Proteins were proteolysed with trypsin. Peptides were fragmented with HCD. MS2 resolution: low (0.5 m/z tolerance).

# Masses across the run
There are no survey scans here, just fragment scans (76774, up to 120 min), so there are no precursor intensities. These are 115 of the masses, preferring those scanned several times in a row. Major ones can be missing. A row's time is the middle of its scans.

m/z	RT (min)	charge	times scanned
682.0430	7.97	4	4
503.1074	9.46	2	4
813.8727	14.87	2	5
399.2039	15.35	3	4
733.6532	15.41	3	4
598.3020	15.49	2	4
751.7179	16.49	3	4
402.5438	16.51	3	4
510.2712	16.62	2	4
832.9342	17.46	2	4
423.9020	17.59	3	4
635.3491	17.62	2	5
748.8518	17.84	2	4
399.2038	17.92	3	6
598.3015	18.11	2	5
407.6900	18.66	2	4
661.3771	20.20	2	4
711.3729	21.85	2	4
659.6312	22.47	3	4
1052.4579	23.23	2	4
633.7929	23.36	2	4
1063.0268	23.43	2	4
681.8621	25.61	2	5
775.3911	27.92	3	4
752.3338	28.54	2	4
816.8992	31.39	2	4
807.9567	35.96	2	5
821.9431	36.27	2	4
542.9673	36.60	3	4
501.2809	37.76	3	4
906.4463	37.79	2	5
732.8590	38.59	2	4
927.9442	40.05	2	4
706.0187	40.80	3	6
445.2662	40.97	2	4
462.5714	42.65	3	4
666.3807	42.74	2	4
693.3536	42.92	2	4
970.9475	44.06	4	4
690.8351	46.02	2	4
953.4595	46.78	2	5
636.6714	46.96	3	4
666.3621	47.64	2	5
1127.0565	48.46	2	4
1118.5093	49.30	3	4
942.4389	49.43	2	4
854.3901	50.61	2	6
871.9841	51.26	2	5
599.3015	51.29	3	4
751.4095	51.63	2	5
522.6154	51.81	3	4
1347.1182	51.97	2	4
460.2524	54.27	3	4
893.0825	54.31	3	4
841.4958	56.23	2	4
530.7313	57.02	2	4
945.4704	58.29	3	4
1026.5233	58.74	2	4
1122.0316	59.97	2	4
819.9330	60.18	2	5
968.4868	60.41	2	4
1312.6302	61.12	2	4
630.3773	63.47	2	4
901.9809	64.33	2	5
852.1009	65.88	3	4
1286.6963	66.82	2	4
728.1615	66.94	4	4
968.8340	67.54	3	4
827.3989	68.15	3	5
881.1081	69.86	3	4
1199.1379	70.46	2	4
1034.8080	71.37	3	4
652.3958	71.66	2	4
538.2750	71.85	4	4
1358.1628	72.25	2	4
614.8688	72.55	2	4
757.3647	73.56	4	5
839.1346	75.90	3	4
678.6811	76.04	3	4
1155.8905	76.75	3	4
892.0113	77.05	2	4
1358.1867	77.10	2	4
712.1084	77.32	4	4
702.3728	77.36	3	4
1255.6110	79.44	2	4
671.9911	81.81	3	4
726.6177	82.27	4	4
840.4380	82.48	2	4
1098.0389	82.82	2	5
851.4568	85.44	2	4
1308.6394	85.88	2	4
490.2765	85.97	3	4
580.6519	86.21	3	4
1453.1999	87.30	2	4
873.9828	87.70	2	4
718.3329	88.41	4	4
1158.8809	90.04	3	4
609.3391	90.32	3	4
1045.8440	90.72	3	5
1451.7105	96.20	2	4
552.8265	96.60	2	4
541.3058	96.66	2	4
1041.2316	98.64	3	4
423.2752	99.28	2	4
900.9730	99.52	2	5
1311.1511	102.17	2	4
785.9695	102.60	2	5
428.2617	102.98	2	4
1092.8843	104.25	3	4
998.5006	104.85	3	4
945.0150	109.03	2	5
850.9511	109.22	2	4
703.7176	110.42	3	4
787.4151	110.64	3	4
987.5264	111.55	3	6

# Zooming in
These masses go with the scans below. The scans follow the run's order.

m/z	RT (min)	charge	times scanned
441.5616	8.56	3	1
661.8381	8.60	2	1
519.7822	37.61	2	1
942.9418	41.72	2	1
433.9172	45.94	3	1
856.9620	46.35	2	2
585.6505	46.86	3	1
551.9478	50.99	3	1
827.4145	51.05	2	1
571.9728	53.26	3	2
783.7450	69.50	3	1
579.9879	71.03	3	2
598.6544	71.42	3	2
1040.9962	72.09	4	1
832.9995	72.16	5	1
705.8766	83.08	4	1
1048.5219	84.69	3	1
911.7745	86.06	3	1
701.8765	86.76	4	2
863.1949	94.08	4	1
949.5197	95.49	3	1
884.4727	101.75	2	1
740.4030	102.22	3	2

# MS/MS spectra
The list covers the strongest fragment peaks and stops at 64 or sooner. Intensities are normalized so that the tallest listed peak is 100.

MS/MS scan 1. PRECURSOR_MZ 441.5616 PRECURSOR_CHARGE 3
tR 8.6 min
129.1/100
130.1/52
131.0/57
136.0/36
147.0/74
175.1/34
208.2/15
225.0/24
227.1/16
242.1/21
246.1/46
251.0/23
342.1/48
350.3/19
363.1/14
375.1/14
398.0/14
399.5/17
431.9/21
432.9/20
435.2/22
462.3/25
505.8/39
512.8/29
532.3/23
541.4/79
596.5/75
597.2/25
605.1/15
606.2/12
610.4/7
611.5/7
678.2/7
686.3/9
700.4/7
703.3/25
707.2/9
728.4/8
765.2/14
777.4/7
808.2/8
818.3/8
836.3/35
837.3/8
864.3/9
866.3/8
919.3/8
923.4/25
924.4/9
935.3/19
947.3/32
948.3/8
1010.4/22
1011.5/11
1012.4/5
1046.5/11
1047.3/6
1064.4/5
Peak identities: 147.0 [y1 +K], 246.1 [y2 +V], 375.1 [y3 +E], 703.3 [y6 +GRD], 866.3 [y7 +Y], 923.4 [y8 +G], 462.3 [y8 2+], 1010.4 [y9 +S], 505.8 [y9 2+], 541.4 [y10 2+ +A], 605.1 [y11 2+ +Q], 242.1 [b2 +IQ], 129.1 [y1-H2O], 686.3 [y6-NH3], 1064.4 [y10-NH3], 532.3 [y10-H2O 2+], 225.0 [b2-NH3], 136.0 [imm Y], 924.4 [y8 M+1], 1011.5 [y9 M+1]
Best match: IQASGYGRDEVK
Confidence in the match: very high
Close rivals: none

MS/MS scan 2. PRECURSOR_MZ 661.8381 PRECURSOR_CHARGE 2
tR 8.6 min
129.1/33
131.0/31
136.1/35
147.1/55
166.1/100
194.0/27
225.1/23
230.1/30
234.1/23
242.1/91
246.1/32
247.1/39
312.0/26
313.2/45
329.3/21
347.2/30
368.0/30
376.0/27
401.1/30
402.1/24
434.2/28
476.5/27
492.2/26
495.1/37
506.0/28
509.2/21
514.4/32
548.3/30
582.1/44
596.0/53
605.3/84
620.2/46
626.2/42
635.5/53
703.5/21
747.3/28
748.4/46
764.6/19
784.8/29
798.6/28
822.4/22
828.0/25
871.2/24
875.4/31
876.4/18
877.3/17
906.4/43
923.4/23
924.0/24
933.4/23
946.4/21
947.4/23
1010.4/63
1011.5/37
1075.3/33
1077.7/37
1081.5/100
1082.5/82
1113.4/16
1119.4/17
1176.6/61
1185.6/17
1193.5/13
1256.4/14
The same neutral mass as scan 1, at another charge and at about the same time. Recurring here: scan 1's b2, y1, y2, y6, y8, y9, y9 2+ and y11 2+.
Peak identities: 147.1 [y1 +K], 246.1 [y2 +V], 703.5 [y6], 434.2 [y7 2+ +Y], 923.4 [y8 +G], 1010.4 [y9 +S], 506.0 [y9 2+], 1081.5 [y10 +A], 605.3 [y11 2+ +Q], 242.1 [b2 +IQ], 313.2 [b3 +A], 620.2 [b6 +SGY], 1176.6 [b11], 129.1 [y1-H2O], 225.1 [b2-NH3], 136.1 [imm Y], 1011.5 [y9 M+1], 1082.5 [y10 M+1]
Best match: IQASGYGRDEVK
Confidence in the match: very high
Close rivals: none

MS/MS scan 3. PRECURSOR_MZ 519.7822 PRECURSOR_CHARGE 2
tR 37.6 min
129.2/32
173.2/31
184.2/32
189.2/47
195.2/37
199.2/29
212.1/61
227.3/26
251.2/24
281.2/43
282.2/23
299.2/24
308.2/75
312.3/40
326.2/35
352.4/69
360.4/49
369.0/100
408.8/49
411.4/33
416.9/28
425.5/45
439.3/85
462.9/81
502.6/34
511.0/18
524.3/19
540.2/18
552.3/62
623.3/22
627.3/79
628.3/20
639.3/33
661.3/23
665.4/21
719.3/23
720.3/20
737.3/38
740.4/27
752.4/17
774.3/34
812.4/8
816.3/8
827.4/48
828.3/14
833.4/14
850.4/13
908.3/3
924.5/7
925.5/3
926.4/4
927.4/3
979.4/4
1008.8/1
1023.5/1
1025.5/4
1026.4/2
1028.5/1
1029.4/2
Peak identities: 189.2 [y2 +LG], 439.3 [y4 +HL], 540.2 [y5 +T], 627.3 [y6 +S], 740.4 [y7 +I], 827.4 [y8 +S], 924.5 [y9 +P], 462.9 [y9 2+], 212.1 [b2 +NP], 299.2 [b3 +S], 737.3 [b7], 850.4 [b8 +L], 281.2 [b3-H2O], 719.3 [b7-H2O], 833.4 [b8-NH3], 184.2 [a2], 511.0 [parent-H2O 2+], 628.3 [y6 M+1], 828.3 [y8 M+1], 925.5 [y9 M+1]
Best match: NPSISTHLLG
Confidence in the match: very high
Close rivals: none

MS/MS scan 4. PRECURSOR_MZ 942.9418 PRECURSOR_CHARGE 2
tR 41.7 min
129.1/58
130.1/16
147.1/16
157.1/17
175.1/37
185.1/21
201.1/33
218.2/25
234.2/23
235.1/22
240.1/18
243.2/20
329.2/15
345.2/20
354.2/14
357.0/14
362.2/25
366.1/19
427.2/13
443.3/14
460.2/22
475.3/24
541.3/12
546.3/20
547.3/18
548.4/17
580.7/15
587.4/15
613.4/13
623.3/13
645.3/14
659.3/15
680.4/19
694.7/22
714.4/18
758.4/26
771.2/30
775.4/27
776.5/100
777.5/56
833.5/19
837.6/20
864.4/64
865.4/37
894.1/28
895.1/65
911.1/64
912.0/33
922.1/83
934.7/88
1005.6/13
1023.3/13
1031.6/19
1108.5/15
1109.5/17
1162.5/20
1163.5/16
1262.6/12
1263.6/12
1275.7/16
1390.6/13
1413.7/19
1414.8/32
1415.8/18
Peak identities: 147.1 [y1 +K], 234.2 [y2 +S], 362.2 [y3 +Q], 475.3 [y4 +I], 546.3 [y5 +A], 659.3 [y6 +L], 460.2 [y8 2+ +Q[Deamidated]M], 1262.6 [y11 +VDE], 366.1 [b3 +M[Oxidation]SM], 623.3 [b5 +KE], 129.1 [y1-H2O], 345.2 [y3-NH3], 1031.6 [y9-NH3], 934.7 [parent-NH3 2+], 1263.6 [y11 M+1]
Best match: M[Oxidation]SMKEVDEQ[Deamidated]MLAIQSK
Confidence in the match: moderate
Close rivals: MSM[Oxidation]KEVDEQ[Deamidated]MLAIQSK, very low
Too few site-determining ions to place the modification firmly.

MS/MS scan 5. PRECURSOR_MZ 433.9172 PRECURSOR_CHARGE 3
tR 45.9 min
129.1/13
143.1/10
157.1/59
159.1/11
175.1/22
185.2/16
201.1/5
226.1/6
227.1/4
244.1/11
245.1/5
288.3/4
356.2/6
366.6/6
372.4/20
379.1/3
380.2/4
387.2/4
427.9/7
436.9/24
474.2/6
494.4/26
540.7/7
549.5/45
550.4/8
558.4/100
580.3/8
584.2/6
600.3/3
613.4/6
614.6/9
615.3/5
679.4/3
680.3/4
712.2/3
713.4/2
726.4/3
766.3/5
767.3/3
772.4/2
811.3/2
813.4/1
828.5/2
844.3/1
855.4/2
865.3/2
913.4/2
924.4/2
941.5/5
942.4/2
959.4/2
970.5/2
Peak identities: 175.1 [y1 +R], 288.3 [y2 +I], 387.2 [y3 +V], 474.2 [y4 +S], 372.4 [y6 2+ +IR], 436.9 [y7 2+ +E], 494.4 [y8 2+ +D], 558.4 [y9 2+ +Q], 614.6 [y10 2+ +I], 185.2 [b2 +AI], 913.4 [b8], 613.4 [y5-NH3], 970.5 [y8-NH3], 549.5 [y9-H2O 2+], 157.1 [a2 or y1-H2O]
Best match: AIQDEIRSVIR
Confidence in the match: very high
Close rivals: none

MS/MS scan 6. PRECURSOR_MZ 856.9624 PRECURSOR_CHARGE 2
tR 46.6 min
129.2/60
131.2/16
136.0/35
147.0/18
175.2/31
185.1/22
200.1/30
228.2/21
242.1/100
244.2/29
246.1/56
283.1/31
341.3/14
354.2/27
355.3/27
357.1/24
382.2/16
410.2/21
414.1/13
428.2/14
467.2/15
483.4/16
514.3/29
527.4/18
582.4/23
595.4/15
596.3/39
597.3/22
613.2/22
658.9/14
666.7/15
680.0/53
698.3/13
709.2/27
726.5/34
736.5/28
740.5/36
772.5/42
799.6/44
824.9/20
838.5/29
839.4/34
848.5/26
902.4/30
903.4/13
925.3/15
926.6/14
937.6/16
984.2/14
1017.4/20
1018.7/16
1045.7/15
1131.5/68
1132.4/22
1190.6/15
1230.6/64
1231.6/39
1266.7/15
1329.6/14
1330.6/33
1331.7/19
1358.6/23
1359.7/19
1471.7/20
Peak identities: 175.2 [y1 +R], 246.1 [y2 +A], 902.4 [y8], 1017.4 [y9 +D], 1131.5 [y10 +N], 1230.6 [y11 +V], 1358.6 [y12 +K], 680.0 [y12 2+], 1471.7 [y13 +I], 736.5 [y13 2+], 242.1 [b2 +LQ], 483.4 [b4 +IK], 582.4 [b5 +V], 228.2 [y2-H2O], 698.3 [y6-H2O], 903.4 [y8 M+1], 1132.4 [y10 M+1], 1231.6 [y11 M+1], 1359.7 [y12 M+1]
Best match: LQIKVNDEGIIEDAR
Confidence in the match: very high
Close rivals: none

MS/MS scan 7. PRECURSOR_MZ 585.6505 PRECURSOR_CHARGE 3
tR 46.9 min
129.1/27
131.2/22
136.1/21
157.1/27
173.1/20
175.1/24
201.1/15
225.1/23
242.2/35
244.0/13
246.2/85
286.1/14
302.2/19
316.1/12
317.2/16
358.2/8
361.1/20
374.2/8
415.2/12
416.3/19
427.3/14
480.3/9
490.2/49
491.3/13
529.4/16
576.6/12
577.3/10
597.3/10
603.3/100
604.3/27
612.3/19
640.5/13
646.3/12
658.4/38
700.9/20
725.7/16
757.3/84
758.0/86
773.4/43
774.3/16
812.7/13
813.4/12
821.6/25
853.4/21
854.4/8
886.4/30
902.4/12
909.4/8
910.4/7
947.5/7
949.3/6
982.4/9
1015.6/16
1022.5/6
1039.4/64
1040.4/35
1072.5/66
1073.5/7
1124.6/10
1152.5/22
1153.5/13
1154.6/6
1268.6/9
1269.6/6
Peak identities: none made
Best match: unidentified

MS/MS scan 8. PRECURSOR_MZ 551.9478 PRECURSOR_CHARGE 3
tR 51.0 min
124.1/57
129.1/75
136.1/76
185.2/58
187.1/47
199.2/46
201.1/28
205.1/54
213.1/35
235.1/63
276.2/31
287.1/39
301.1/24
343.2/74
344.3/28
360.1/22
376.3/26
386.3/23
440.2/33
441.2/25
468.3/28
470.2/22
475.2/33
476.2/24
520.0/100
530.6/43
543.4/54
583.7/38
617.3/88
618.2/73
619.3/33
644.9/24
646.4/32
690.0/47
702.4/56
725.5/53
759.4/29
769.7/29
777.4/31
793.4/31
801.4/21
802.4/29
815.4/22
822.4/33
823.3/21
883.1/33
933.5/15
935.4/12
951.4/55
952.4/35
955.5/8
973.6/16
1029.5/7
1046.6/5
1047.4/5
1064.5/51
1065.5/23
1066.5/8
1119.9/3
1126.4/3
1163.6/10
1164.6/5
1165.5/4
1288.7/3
Peak identities: 360.1 [y3 +KGR], 475.2 [y4 +D], 822.4 [y7 +SFL], 951.4 [y8 +E], 1064.5 [y9 +I], 1163.6 [y10 +V], 646.4 [y12 2+ +GA], 690.0 [y13 2+ +S], 725.5 [y14 2+ +A], 205.1 [b2 +GM[Oxidation]], 276.2 [b3 +A], 933.5 [y8-H2O], 1046.6 [y9-H2O], 343.2 [b8-H2O 2+ or y3-NH3], 823.3 [y7 M+1], 952.4 [y8 M+1], 1065.5 [y9 M+1], 1164.6 [y10 M+1]
Best match: GM[Oxidation]ASGAVIESFLDKGR
Confidence in the match: very high
Close rivals: none

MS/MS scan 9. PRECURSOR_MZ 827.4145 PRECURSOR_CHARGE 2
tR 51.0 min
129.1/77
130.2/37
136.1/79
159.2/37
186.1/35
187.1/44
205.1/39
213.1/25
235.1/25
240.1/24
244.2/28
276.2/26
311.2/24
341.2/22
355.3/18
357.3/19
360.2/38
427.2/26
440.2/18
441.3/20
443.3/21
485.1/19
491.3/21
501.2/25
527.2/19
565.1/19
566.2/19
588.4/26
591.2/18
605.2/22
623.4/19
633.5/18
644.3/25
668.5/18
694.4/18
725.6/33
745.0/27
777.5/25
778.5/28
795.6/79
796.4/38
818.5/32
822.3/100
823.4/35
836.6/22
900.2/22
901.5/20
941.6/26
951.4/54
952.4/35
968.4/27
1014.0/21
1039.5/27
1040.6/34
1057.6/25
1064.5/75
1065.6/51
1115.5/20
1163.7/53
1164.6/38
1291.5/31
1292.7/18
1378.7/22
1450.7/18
Same neutral mass as scan 8, at another charge and at about the same time. Shared peaks include scan 8's b2, b3, y3, y7, y8, y9, y10 and y14 2+.
Peak identities: 360.2 [y3 +KGR], 588.4 [y5 +LD], 822.3 [y7 +SF], 951.4 [y8 +E], 1064.5 [y9 +I], 1163.7 [y10 +V], 1291.5 [y12 +GA], 1378.7 [y13 +S], 725.6 [y14 2+ +A], 205.1 [b2 +GM[Oxidation]], 276.2 [b3 +A], 491.3 [b6 +SGA], 187.1 [b2-H2O], 818.5 [parent-H2O 2+], 823.4 [y7 M+1], 952.4 [y8 M+1], 1065.6 [y9 M+1], 1164.6 [y10 M+1], 1292.7 [y12 M+1]
Best match: GM[Oxidation]ASGAVIESFLDKGR
Confidence in the match: very high
Close rivals: none

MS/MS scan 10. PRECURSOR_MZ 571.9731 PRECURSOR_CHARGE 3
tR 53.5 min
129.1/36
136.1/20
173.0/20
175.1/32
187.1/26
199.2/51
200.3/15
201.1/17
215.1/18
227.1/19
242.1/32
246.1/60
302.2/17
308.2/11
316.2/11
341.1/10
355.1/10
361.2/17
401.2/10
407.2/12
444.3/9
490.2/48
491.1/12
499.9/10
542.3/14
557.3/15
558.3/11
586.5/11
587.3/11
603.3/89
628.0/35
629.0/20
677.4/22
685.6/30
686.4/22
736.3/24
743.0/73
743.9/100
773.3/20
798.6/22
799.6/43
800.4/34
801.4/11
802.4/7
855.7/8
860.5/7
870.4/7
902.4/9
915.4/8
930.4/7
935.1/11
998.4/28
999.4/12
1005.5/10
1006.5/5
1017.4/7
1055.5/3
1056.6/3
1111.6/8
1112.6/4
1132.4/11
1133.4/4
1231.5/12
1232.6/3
Compared with scan 6, the neutral mass is about 0.99 Da heavier. Recurring here: that scan's b2, y1, y2, y8 and y9.
Peak identities: 175.1 [y1 +R], 246.1 [y2 +A], 361.2 [y3 +D], 490.2 [y4 +E], 603.3 [y5 +I], 302.2 [y5 2+], 773.3 [y7 +GI], 902.4 [y8 +E], 1017.4 [y9 +D], 1132.4 [y10 +N[Deamidated]], 1231.5 [y11 +V], 242.1 [b2 +LQ], 355.1 [b3 +I], 407.2 [b7 2+], 998.4 [b9 +EG], 499.9 [b9 2+], 1111.6 [b10 +I], 677.4 [b12 2+ +IE], 491.1 [y4 M+1], 999.4 [b9 M+1], 1112.6 [b10 M+1], 1133.4 [y10 M+1], 1232.6 [y11 M+1]
Best match: LQIKVN[Deamidated]DEGIIEDAR
Confidence in the match: high
Close rivals: none

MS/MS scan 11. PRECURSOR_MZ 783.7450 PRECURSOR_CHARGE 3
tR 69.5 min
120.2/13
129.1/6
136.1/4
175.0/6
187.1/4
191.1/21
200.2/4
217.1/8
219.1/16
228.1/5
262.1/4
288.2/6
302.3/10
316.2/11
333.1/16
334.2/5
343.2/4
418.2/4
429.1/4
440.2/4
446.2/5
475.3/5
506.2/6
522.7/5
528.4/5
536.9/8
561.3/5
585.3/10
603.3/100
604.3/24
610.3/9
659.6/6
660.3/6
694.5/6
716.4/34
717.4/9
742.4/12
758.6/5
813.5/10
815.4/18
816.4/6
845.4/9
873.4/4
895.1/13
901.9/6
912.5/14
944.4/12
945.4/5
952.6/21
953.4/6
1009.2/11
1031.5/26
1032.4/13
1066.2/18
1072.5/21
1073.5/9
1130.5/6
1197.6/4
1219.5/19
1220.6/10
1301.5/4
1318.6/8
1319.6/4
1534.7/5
Peak identities: 506.2 [y6], 603.3 [y7 +P], 302.3 [y7 2+], 716.4 [y8 +L], 815.4 [y9 +V], 1031.5 [y11 +SE], 1130.5 [y12 +V], 845.4 [y17 2+], 895.1 [y18 2+ +V], 952.6 [y19 2+ +D], 1009.2 [y20 2+ +L], 1066.2 [y21 2+ +N], 219.1 [b2 +AF], 333.1 [b3 +N], 446.2 [b4 +L], 561.3 [b5 +D], 660.3 [b6 +V], 1072.5 [b10], 536.9 [b10 2+], 1219.5 [b11 +F], 610.3 [b11 2+], 1318.6 [b12 +V], 1534.7 [b14 +SE], 129.1 [y1-H2O], 200.2 [y2-H2O], 585.3 [y7-H2O], 316.2 [b3-NH3], 429.1 [b4-NH3], 191.1 [a2], 418.2 [a4], 944.4 [y10 or b8], 120.2 [imm F], 604.3 [y7 M+1], 717.4 [y8 M+1], 816.4 [y9 M+1], 1032.4 [y11 M+1], 1073.5 [b10 M+1], 1220.6 [b11 M+1], 1319.6 [b12 M+1]
Best match: AFNLDVQRGAFVSEVLPGSGSAK
Confidence in the match: very high
Close rivals: none

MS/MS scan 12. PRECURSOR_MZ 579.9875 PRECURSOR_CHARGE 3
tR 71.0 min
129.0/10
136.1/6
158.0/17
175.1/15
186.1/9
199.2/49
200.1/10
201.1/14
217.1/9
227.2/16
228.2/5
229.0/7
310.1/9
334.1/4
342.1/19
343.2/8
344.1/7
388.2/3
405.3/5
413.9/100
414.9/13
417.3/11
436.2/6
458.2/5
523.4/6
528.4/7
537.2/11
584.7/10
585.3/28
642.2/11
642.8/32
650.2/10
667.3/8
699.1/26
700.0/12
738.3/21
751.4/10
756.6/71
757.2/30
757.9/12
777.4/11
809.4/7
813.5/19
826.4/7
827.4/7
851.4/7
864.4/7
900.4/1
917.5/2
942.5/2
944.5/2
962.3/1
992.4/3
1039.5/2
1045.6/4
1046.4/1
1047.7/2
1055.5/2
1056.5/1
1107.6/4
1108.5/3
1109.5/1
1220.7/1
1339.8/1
Peak identities: 175.1 [y1 +R], 826.4 [y7], 413.9 [y7 2+], 1055.5 [y9 +ND], 584.7 [y10 2+ +I], 642.8 [y11 2+ +D], 699.1 [y12 2+ +I], 756.6 [y13 2+ +D], 227.2 [b2 +LL], 342.1 [b3 +D], 158.0 [y1-NH3], 809.4 [y7-NH3], 992.4 [b9-NH3], 199.2 [a2], 1056.5 [y9 M+1]
Best match: LLDIDINDPLAVRDR
Confidence in the match: moderate
Close rivals: LLDIDLNDPLAVRDR, very low
These differ only by I and L, which have the same mass.

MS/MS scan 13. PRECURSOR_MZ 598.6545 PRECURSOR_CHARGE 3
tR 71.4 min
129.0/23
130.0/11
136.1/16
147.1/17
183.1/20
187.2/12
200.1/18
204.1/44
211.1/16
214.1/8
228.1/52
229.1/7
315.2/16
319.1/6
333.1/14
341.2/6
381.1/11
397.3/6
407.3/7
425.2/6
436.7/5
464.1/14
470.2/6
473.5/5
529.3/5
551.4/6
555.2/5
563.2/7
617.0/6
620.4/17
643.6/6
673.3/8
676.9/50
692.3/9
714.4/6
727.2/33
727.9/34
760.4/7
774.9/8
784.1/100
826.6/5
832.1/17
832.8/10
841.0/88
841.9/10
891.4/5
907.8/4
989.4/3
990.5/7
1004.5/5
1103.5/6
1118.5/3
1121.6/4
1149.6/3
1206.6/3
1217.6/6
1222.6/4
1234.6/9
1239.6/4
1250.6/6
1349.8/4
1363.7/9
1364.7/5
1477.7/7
Peak identities: 147.1 [y1 +K], 204.1 [y2 +G], 333.1 [y3 +E], 464.1 [y4 +M], 563.2 [y5 +V], 692.3 [y6 +E], 1239.6 [y10], 620.4 [y10 2+], 676.9 [y11 2+ +L], 727.9 [y12 2+ +T], 784.1 [y13 2+ +L], 841.0 [y14 2+ +N], 228.1 [b2 +IN], 341.2 [b3 +L], 129.0 [y1-H2O], 315.2 [y3-H2O], 1222.6 [y10-NH3], 774.9 [y13-H2O 2+], 832.1 [y14-H2O 2+], 211.1 [b2-NH3], 425.2 [b4-NH3], 200.1 [a2], 136.1 [imm Y]
Best match: INLTLYRLDEVMEGK
Confidence in the match: very high
Close rivals: none

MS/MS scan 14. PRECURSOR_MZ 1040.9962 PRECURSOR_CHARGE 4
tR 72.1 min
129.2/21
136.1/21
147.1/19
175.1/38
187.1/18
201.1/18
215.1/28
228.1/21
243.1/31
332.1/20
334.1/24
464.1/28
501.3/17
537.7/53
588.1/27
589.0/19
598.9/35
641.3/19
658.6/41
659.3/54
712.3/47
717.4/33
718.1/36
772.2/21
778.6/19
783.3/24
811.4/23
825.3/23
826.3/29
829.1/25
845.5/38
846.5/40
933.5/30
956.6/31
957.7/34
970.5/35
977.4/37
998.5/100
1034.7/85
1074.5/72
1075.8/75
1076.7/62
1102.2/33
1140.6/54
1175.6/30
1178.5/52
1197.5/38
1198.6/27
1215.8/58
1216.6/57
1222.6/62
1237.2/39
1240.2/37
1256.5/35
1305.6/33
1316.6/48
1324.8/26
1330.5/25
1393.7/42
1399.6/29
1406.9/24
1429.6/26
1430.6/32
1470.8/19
Peak identities: 175.1 [y1 +R], 641.3 [y5], 712.3 [y6 +A], 783.3 [y7 +A], 977.4 [y9 +GH], 1074.5 [y10 +P], 537.7 [y10 2+], 1175.6 [y11 +T], 1034.7 [y19 2+], 1256.5 [y23 2+], 1406.9 [y25 2+ +YH], 1470.8 [y27 2+ +GA], 1140.6 [y31 3+], 1178.5 [y32 3+ +I], 1197.5 [y33 3+ +G], 1240.2 [y35 3+ +AG], 825.3 [b10-H2O or b17 2+], 826.3 [y15 2+ or b10-NH3], 136.1 [imm Y]
Best match: VASGEAGGITQHIGAYHVETDN[Deamidated]GMITFLDTPGHAAFTSMR
Confidence in the match: low
Close rivals: VASGEAGGITQHIGAYHVETDNGMITFLDTPGHAAFTSMR picked at isotope +1, low
The extra dalton could be deamidation or an isotope peak.

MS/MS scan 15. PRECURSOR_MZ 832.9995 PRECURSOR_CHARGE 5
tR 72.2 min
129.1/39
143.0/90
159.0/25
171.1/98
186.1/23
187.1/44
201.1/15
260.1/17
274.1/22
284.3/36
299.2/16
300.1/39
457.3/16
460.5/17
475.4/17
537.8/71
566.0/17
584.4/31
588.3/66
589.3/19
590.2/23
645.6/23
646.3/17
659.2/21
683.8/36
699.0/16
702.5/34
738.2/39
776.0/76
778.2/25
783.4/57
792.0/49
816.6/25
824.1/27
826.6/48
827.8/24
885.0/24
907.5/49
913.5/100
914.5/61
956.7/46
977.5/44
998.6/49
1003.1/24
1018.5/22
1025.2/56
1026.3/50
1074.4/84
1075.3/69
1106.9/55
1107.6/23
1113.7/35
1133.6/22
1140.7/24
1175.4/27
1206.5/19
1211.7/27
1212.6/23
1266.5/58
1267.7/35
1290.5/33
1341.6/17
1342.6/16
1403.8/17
Peak identities: 783.4 [y7], 977.5 [y9 +GH], 1074.4 [y10 +P], 537.8 [y10 2+], 1175.4 [y11 +T], 588.3 [y11 2+], 1290.5 [y12 +D], 1403.8 [y13 +L], 702.5 [y13 2+], 776.0 [y14 2+ +F], 826.6 [y15 2+ +T], 1206.5 [y22 2+], 1018.5 [y28 3+], 1106.9 [y30 3+ +QH], 171.1 [b2 +VA], 699.0 [b21 3+], 143.0 [a2], 1075.3 [y10 M+1]
Best match: VASGEAGGITQHIGAYHVETDNGMITFLDTPGHAAFTSMR picked at isotope +1
Confidence in the match: moderate
Close rivals: VASGEAGGITQHIGAYHVETDN[Deamidated]GMITFLDTPGHAAFTSMR, very low
The extra dalton could be deamidation or an isotope peak.

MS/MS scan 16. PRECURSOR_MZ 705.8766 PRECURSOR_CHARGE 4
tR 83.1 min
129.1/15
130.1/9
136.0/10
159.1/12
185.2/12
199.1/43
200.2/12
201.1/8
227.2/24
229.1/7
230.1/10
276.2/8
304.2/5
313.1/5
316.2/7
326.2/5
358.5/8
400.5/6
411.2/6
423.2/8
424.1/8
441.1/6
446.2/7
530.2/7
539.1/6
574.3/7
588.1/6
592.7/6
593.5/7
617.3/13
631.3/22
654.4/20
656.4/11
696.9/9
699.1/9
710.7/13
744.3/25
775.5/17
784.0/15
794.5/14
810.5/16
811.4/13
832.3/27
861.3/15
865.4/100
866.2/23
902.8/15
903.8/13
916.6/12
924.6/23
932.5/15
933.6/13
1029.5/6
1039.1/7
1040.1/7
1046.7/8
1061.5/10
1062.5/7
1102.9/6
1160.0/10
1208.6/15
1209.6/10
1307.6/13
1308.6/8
Peak identities: 530.2 [y4], 617.3 [y5 +S], 861.3 [y7 +LM], 932.5 [y8 +A], 1061.5 [y9 +E], 1208.6 [y10 +F], 1307.6 [y11 +V], 654.4 [y11 2+], 710.7 [y12 2+ +I], 810.5 [y14 2+ +AQ], 924.6 [y16 2+ +NN], 1039.1 [y18 2+ +TQ], 446.2 [b4], 574.3 [b5 +Q], 631.3 [b6 +G], 316.2 [b6 2+], 744.3 [b7 +I], 423.2 [b8 2+ +T], 129.1 [y1-H2O], 1062.5 [y9 M+1], 1209.6 [y10 M+1], 1308.6 [y11 M+1]
Best match: KAM[Oxidation]VQGITQNNAQIVFEALMSNLRK
Confidence in the match: very high
Close rivals: none

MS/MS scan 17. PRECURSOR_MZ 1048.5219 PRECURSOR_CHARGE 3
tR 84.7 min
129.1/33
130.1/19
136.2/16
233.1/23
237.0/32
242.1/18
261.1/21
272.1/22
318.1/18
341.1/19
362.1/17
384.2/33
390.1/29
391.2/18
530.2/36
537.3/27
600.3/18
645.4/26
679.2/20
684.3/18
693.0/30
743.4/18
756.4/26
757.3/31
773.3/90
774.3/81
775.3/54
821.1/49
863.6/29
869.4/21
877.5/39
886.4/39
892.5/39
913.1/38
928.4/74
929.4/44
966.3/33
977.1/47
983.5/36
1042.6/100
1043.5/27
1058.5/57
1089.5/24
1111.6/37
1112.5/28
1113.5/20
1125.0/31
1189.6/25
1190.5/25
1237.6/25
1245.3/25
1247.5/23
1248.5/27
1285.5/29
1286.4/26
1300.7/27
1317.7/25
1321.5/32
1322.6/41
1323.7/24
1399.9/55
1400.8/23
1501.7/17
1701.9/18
Peak identities: 773.3 [y7], 886.4 [y8 +L], 1058.5 [y10 +GD], 1189.6 [y11 +M], 1317.7 [y12 +Q], 1501.7 [y14 +LA], 1247.5 [b10], 693.0 [b11 2+ +H], 757.3 [b12 2+ +Q], 821.1 [b13 2+ +Q], 877.5 [b14 2+ +L], 913.1 [b15 2+ +A], 977.1 [b16 2+ +Q], 1042.6 [b17 2+ +M], 1285.5 [b22 2+], 966.3 [b25 3+ +IDV], 869.4 [y8-NH3]
Best match: WEFIRDGETIHQQLAQMGDLEAIDVAR picked at isotope +2
Confidence in the match: high
Close rivals: none

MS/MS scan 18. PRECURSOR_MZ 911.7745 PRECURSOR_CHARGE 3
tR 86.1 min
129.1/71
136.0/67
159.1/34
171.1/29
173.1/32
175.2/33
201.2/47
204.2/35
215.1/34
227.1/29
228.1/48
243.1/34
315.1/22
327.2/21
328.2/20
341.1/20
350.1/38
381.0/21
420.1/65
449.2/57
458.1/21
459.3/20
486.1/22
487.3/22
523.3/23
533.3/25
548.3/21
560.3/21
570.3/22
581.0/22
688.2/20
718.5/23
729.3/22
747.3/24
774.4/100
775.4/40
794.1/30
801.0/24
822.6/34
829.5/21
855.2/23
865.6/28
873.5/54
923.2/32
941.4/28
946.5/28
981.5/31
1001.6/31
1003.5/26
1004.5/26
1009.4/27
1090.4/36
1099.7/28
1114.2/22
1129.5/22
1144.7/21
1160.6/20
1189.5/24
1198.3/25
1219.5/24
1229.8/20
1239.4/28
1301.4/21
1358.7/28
Peak identities: 204.2 [y2 +GK], 420.1 [y4 +SE], 533.3 [y5 +I], 774.4 [y8 +GAL], 873.5 [y9 +V], 1001.6 [y10 +Q], 1301.4 [y13 +GDQ], 1358.7 [y14 +G], 794.1 [y16 2+ +PM], 822.6 [y17 2+ +G], 173.1 [b2 +AT], 1003.5 [b10], 1090.4 [b11 +S], 1009.4 [b21 2+], 129.1 [y1-H2O], 315.1 [y3-H2O], 458.1 [b5-NH3], 688.2 [b7 or b14 2+], 1129.5 [y11 or b12-H2O], 775.4 [y8 M+1]
Best match: ATGMNVNAMLSGPMGGDQQVGALISEGK
Confidence in the match: very high
Close rivals: none

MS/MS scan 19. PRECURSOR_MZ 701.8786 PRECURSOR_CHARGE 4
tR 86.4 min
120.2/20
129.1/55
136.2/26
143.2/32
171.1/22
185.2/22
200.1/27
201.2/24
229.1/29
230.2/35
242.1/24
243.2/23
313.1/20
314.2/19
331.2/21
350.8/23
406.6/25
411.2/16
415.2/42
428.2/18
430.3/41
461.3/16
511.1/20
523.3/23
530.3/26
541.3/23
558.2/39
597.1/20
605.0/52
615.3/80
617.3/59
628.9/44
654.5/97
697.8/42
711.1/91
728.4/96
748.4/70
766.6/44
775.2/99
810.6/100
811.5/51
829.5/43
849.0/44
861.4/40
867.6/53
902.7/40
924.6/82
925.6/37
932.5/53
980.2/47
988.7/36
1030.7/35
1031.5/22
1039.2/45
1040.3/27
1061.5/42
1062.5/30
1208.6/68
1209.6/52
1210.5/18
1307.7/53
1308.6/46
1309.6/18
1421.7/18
Relative to scan 16, the neutral mass is about 15.99 Da lighter. Shared peaks include that scan's y9, y10, y11, y11 2+, y12 2+, y14 2+, y16 2+ and y18 2+. Shifted by that mass, divided by the ion's charge: scan 16's b4 to 430.3, b5 to 558.2, b6 to 615.3, b7 to 728.4, b8 2+ to 415.2.
Peak identities: 530.3 [y4], 617.3 [y5 +S], 748.4 [y6 +M], 861.4 [y7 +L], 932.5 [y8 +A], 1061.5 [y9 +E], 1208.6 [y10 +F], 605.0 [y10 2+], 1307.7 [y11 +V], 654.5 [y11 2+], 711.1 [y12 2+ +I], 775.2 [y13 2+ +Q], 810.6 [y14 2+ +A], 867.6 [y15 2+ +N], 924.6 [y16 2+ +N], 988.7 [y17 2+ +Q], 1039.2 [y18 2+ +T], 200.1 [b2 +KA], 331.2 [b3 +M], 430.3 [b4 +V], 558.2 [b5 +Q], 615.3 [b6 +G], 728.4 [b7 +I], 829.5 [b8 +T], 415.2 [b8 2+], 628.9 [b12 2+], 129.1 [y1-H2O], 313.1 [b3-H2O], 120.2 [imm F], 1062.5 [y9 M+1], 1209.6 [y10 M+1], 1308.6 [y11 M+1]
Best match: KAMVQGITQNNAQIVFEALMSNLRK
Confidence in the match: very high
Close rivals: none

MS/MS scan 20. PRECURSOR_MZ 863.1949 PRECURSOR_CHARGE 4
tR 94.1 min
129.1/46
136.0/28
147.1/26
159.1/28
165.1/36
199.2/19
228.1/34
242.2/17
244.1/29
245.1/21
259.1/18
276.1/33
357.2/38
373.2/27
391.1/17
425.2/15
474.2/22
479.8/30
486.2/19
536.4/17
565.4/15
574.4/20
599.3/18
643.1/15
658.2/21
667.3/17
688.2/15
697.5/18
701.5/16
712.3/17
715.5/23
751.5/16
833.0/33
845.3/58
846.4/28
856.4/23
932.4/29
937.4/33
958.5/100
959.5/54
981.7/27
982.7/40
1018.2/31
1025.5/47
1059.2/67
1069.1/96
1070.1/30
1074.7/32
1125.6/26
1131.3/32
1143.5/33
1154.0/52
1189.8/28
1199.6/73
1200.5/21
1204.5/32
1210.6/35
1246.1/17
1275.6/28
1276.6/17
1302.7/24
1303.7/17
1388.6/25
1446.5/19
Peak identities: 147.1 [y1 +K], 1210.6 [y10], 833.0 [y15 2+], 1025.5 [y20 2+], 1069.1 [y21 2+ +S], 1154.0 [y23 2+ +GI], 1189.8 [y24 2+ +A], 1246.1 [y25 2+ +L], 1302.7 [y26 2+ +I], 136.0 [b2 2+ +RL], 845.3 [b7], 958.5 [b8 +I], 479.8 [b8 2+], 536.4 [b9 2+ +L], 1199.6 [b11 +AG], 244.1 [y2-NH3], 129.1 [a1], 242.2 [a2], 373.2 [a3], 1125.6 [y22 2+ or b10-NH3], 846.4 [b7 M+1], 959.5 [b8 M+1], 1200.5 [b11 M+1]
Best match: RLMEEEGILAGISSGAAVAAALKLQEDESFTNK picked at isotope +1
Confidence in the match: low
Close rivals: none

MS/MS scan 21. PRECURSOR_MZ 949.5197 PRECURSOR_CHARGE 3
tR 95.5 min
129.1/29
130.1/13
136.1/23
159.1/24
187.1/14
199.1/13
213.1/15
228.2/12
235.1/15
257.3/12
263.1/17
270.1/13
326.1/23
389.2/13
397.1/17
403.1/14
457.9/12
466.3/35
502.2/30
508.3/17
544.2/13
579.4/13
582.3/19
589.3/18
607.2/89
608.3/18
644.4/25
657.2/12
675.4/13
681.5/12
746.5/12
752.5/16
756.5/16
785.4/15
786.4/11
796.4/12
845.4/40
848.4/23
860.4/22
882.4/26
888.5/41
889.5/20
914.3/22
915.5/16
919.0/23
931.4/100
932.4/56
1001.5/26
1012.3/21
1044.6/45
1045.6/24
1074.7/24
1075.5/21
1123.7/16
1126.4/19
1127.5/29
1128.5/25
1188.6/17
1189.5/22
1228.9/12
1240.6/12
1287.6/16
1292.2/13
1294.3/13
Peak identities: 931.4 [y7], 466.3 [y7 2+], 1044.6 [y8 +I], 508.3 [b5], 607.2 [b6 +V], 502.2 [b10 2+], 1188.6 [b12 +AN], 1287.6 [b13 +V], 644.4 [b13 2+], 752.5 [b15 2+ +DT], 845.4 [b17 2+ +DA], 589.3 [b6-H2O], 579.4 [y9 2+ or a6], 608.3 [b6 M+1], 1045.6 [y8 M+1]
Best match: HTGLVVPLDAANVDTDAIIPK[Carbamyl]QFLQK
Confidence in the match: low
Close rivals: none

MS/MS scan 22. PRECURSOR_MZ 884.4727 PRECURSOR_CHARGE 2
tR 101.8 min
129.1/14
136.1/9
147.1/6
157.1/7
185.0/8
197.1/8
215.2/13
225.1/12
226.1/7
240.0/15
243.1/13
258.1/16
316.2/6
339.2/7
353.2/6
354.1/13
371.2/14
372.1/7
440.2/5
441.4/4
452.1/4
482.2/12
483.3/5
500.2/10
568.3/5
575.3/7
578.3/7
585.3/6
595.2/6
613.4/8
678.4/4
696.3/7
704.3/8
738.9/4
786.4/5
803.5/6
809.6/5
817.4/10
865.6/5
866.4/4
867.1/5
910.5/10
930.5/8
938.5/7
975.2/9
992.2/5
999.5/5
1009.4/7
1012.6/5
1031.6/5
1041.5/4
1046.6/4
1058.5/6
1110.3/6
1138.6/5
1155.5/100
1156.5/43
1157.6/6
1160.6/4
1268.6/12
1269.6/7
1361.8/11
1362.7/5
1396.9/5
Peak identities: 147.1 [y1 +K], 575.3 [y5], 704.3 [y6 +E], 817.4 [y7 +L], 930.5 [y8 +L], 1058.5 [y9 +Q], 1155.5 [y10 +P], 578.3 [y10 2+], 1268.6 [y11 +L], 1396.9 [y12 +Q], 243.1 [b2 +EL], 372.1 [b3 +E], 500.2 [b4 +Q], 613.4 [b5 +L], 129.1 [y1-H2O], 1041.5 [y9-NH3], 1138.6 [y10-NH3], 225.1 [b2-H2O], 354.1 [b3-H2O], 482.2 [b4-H2O], 595.2 [b5-H2O], 1046.6 [b9-H2O], 215.2 [a2], 585.3 [a5], 1156.5 [y10 M+1], 1269.6 [y11 M+1]
Best match: ELEQLPQLLEDLEAK
Confidence in the match: very high
Close rivals: none

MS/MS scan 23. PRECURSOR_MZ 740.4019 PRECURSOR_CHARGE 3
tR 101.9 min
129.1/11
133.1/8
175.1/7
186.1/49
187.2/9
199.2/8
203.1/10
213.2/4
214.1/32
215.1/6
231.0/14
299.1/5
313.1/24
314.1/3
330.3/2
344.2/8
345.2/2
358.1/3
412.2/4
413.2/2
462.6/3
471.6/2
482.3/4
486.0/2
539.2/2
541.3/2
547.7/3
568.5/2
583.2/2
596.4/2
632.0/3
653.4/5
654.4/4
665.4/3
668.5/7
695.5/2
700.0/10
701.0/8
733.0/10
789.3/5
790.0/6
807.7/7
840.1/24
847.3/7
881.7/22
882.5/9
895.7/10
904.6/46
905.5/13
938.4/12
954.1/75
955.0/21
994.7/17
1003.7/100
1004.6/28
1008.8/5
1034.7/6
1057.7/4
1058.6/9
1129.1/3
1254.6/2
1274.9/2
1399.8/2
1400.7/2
Peak identities: 175.1 [y1 +R], 653.4 [y5], 547.7 [y9 2+], 668.5 [y11 2+ +QL], 733.0 [y12 2+ +E], 789.3 [y13 2+ +L], 840.1 [y14 2+ +T], 904.6 [y15 2+ +E], 954.1 [y16 2+ +V], 1003.7 [y17 2+ +V], 214.1 [b2 +NV], 313.1 [b3 +V], 412.2 [b4 +V], 541.3 [b5 +E], 895.7 [y15-H2O 2+], 186.1 [a2]
Best match: NVVVETLEQLGIRDMVFTR
Confidence in the match: very high
Close rivals: none

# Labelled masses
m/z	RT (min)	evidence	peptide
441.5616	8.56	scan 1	IQASGYGRDEVK
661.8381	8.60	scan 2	IQASGYGRDEVK
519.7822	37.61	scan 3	NPSISTHLLG
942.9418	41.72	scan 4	M[Oxidation]SMKEVDEQ[Deamidated]MLAIQSK (site uncertain)
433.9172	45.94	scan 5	AIQDEIRSVIR
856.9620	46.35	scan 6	LQIKVNDEGIIEDAR
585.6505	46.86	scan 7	unknown
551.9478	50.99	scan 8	GM[Oxidation]ASGAVIESFLDKGR
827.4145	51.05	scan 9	GM[Oxidation]ASGAVIESFLDKGR
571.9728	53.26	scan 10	LQIKVN[Deamidated]DEGIIEDAR
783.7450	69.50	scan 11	AFNLDVQRGAFVSEVLPGSGSAK
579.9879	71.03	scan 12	LLDIDINDPLAVRDR (I or L uncertain)
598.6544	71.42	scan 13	INLTLYRLDEVMEGK
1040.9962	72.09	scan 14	VASGEAGGITQHIGAYHVETDN[Deamidated]GMITFLDTPGHAAFTSMR (uncertain)
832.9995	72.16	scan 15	VASGEAGGITQHIGAYHVETDNGMITFLDTPGHAAFTSMR picked at isotope +1 (uncertain)
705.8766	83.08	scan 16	KAM[Oxidation]VQGITQNNAQIVFEALMSNLRK
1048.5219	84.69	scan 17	WEFIRDGETIHQQLAQMGDLEAIDVAR picked at isotope +2
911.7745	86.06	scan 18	ATGMNVNAMLSGPMGGDQQVGALISEGK
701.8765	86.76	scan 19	KAMVQGITQNNAQIVFEALMSNLRK
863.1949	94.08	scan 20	RLMEEEGILAGISSGAAVAAALKLQEDESFTNK picked at isotope +1 (only a guess)
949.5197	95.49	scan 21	HTGLVVPLDAANVDTDAIIPK[Carbamyl]QFLQK (only a guess)
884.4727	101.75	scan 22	ELEQLPQLLEDLEAK
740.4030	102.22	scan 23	NVVVETLEQLGIRDMVFTR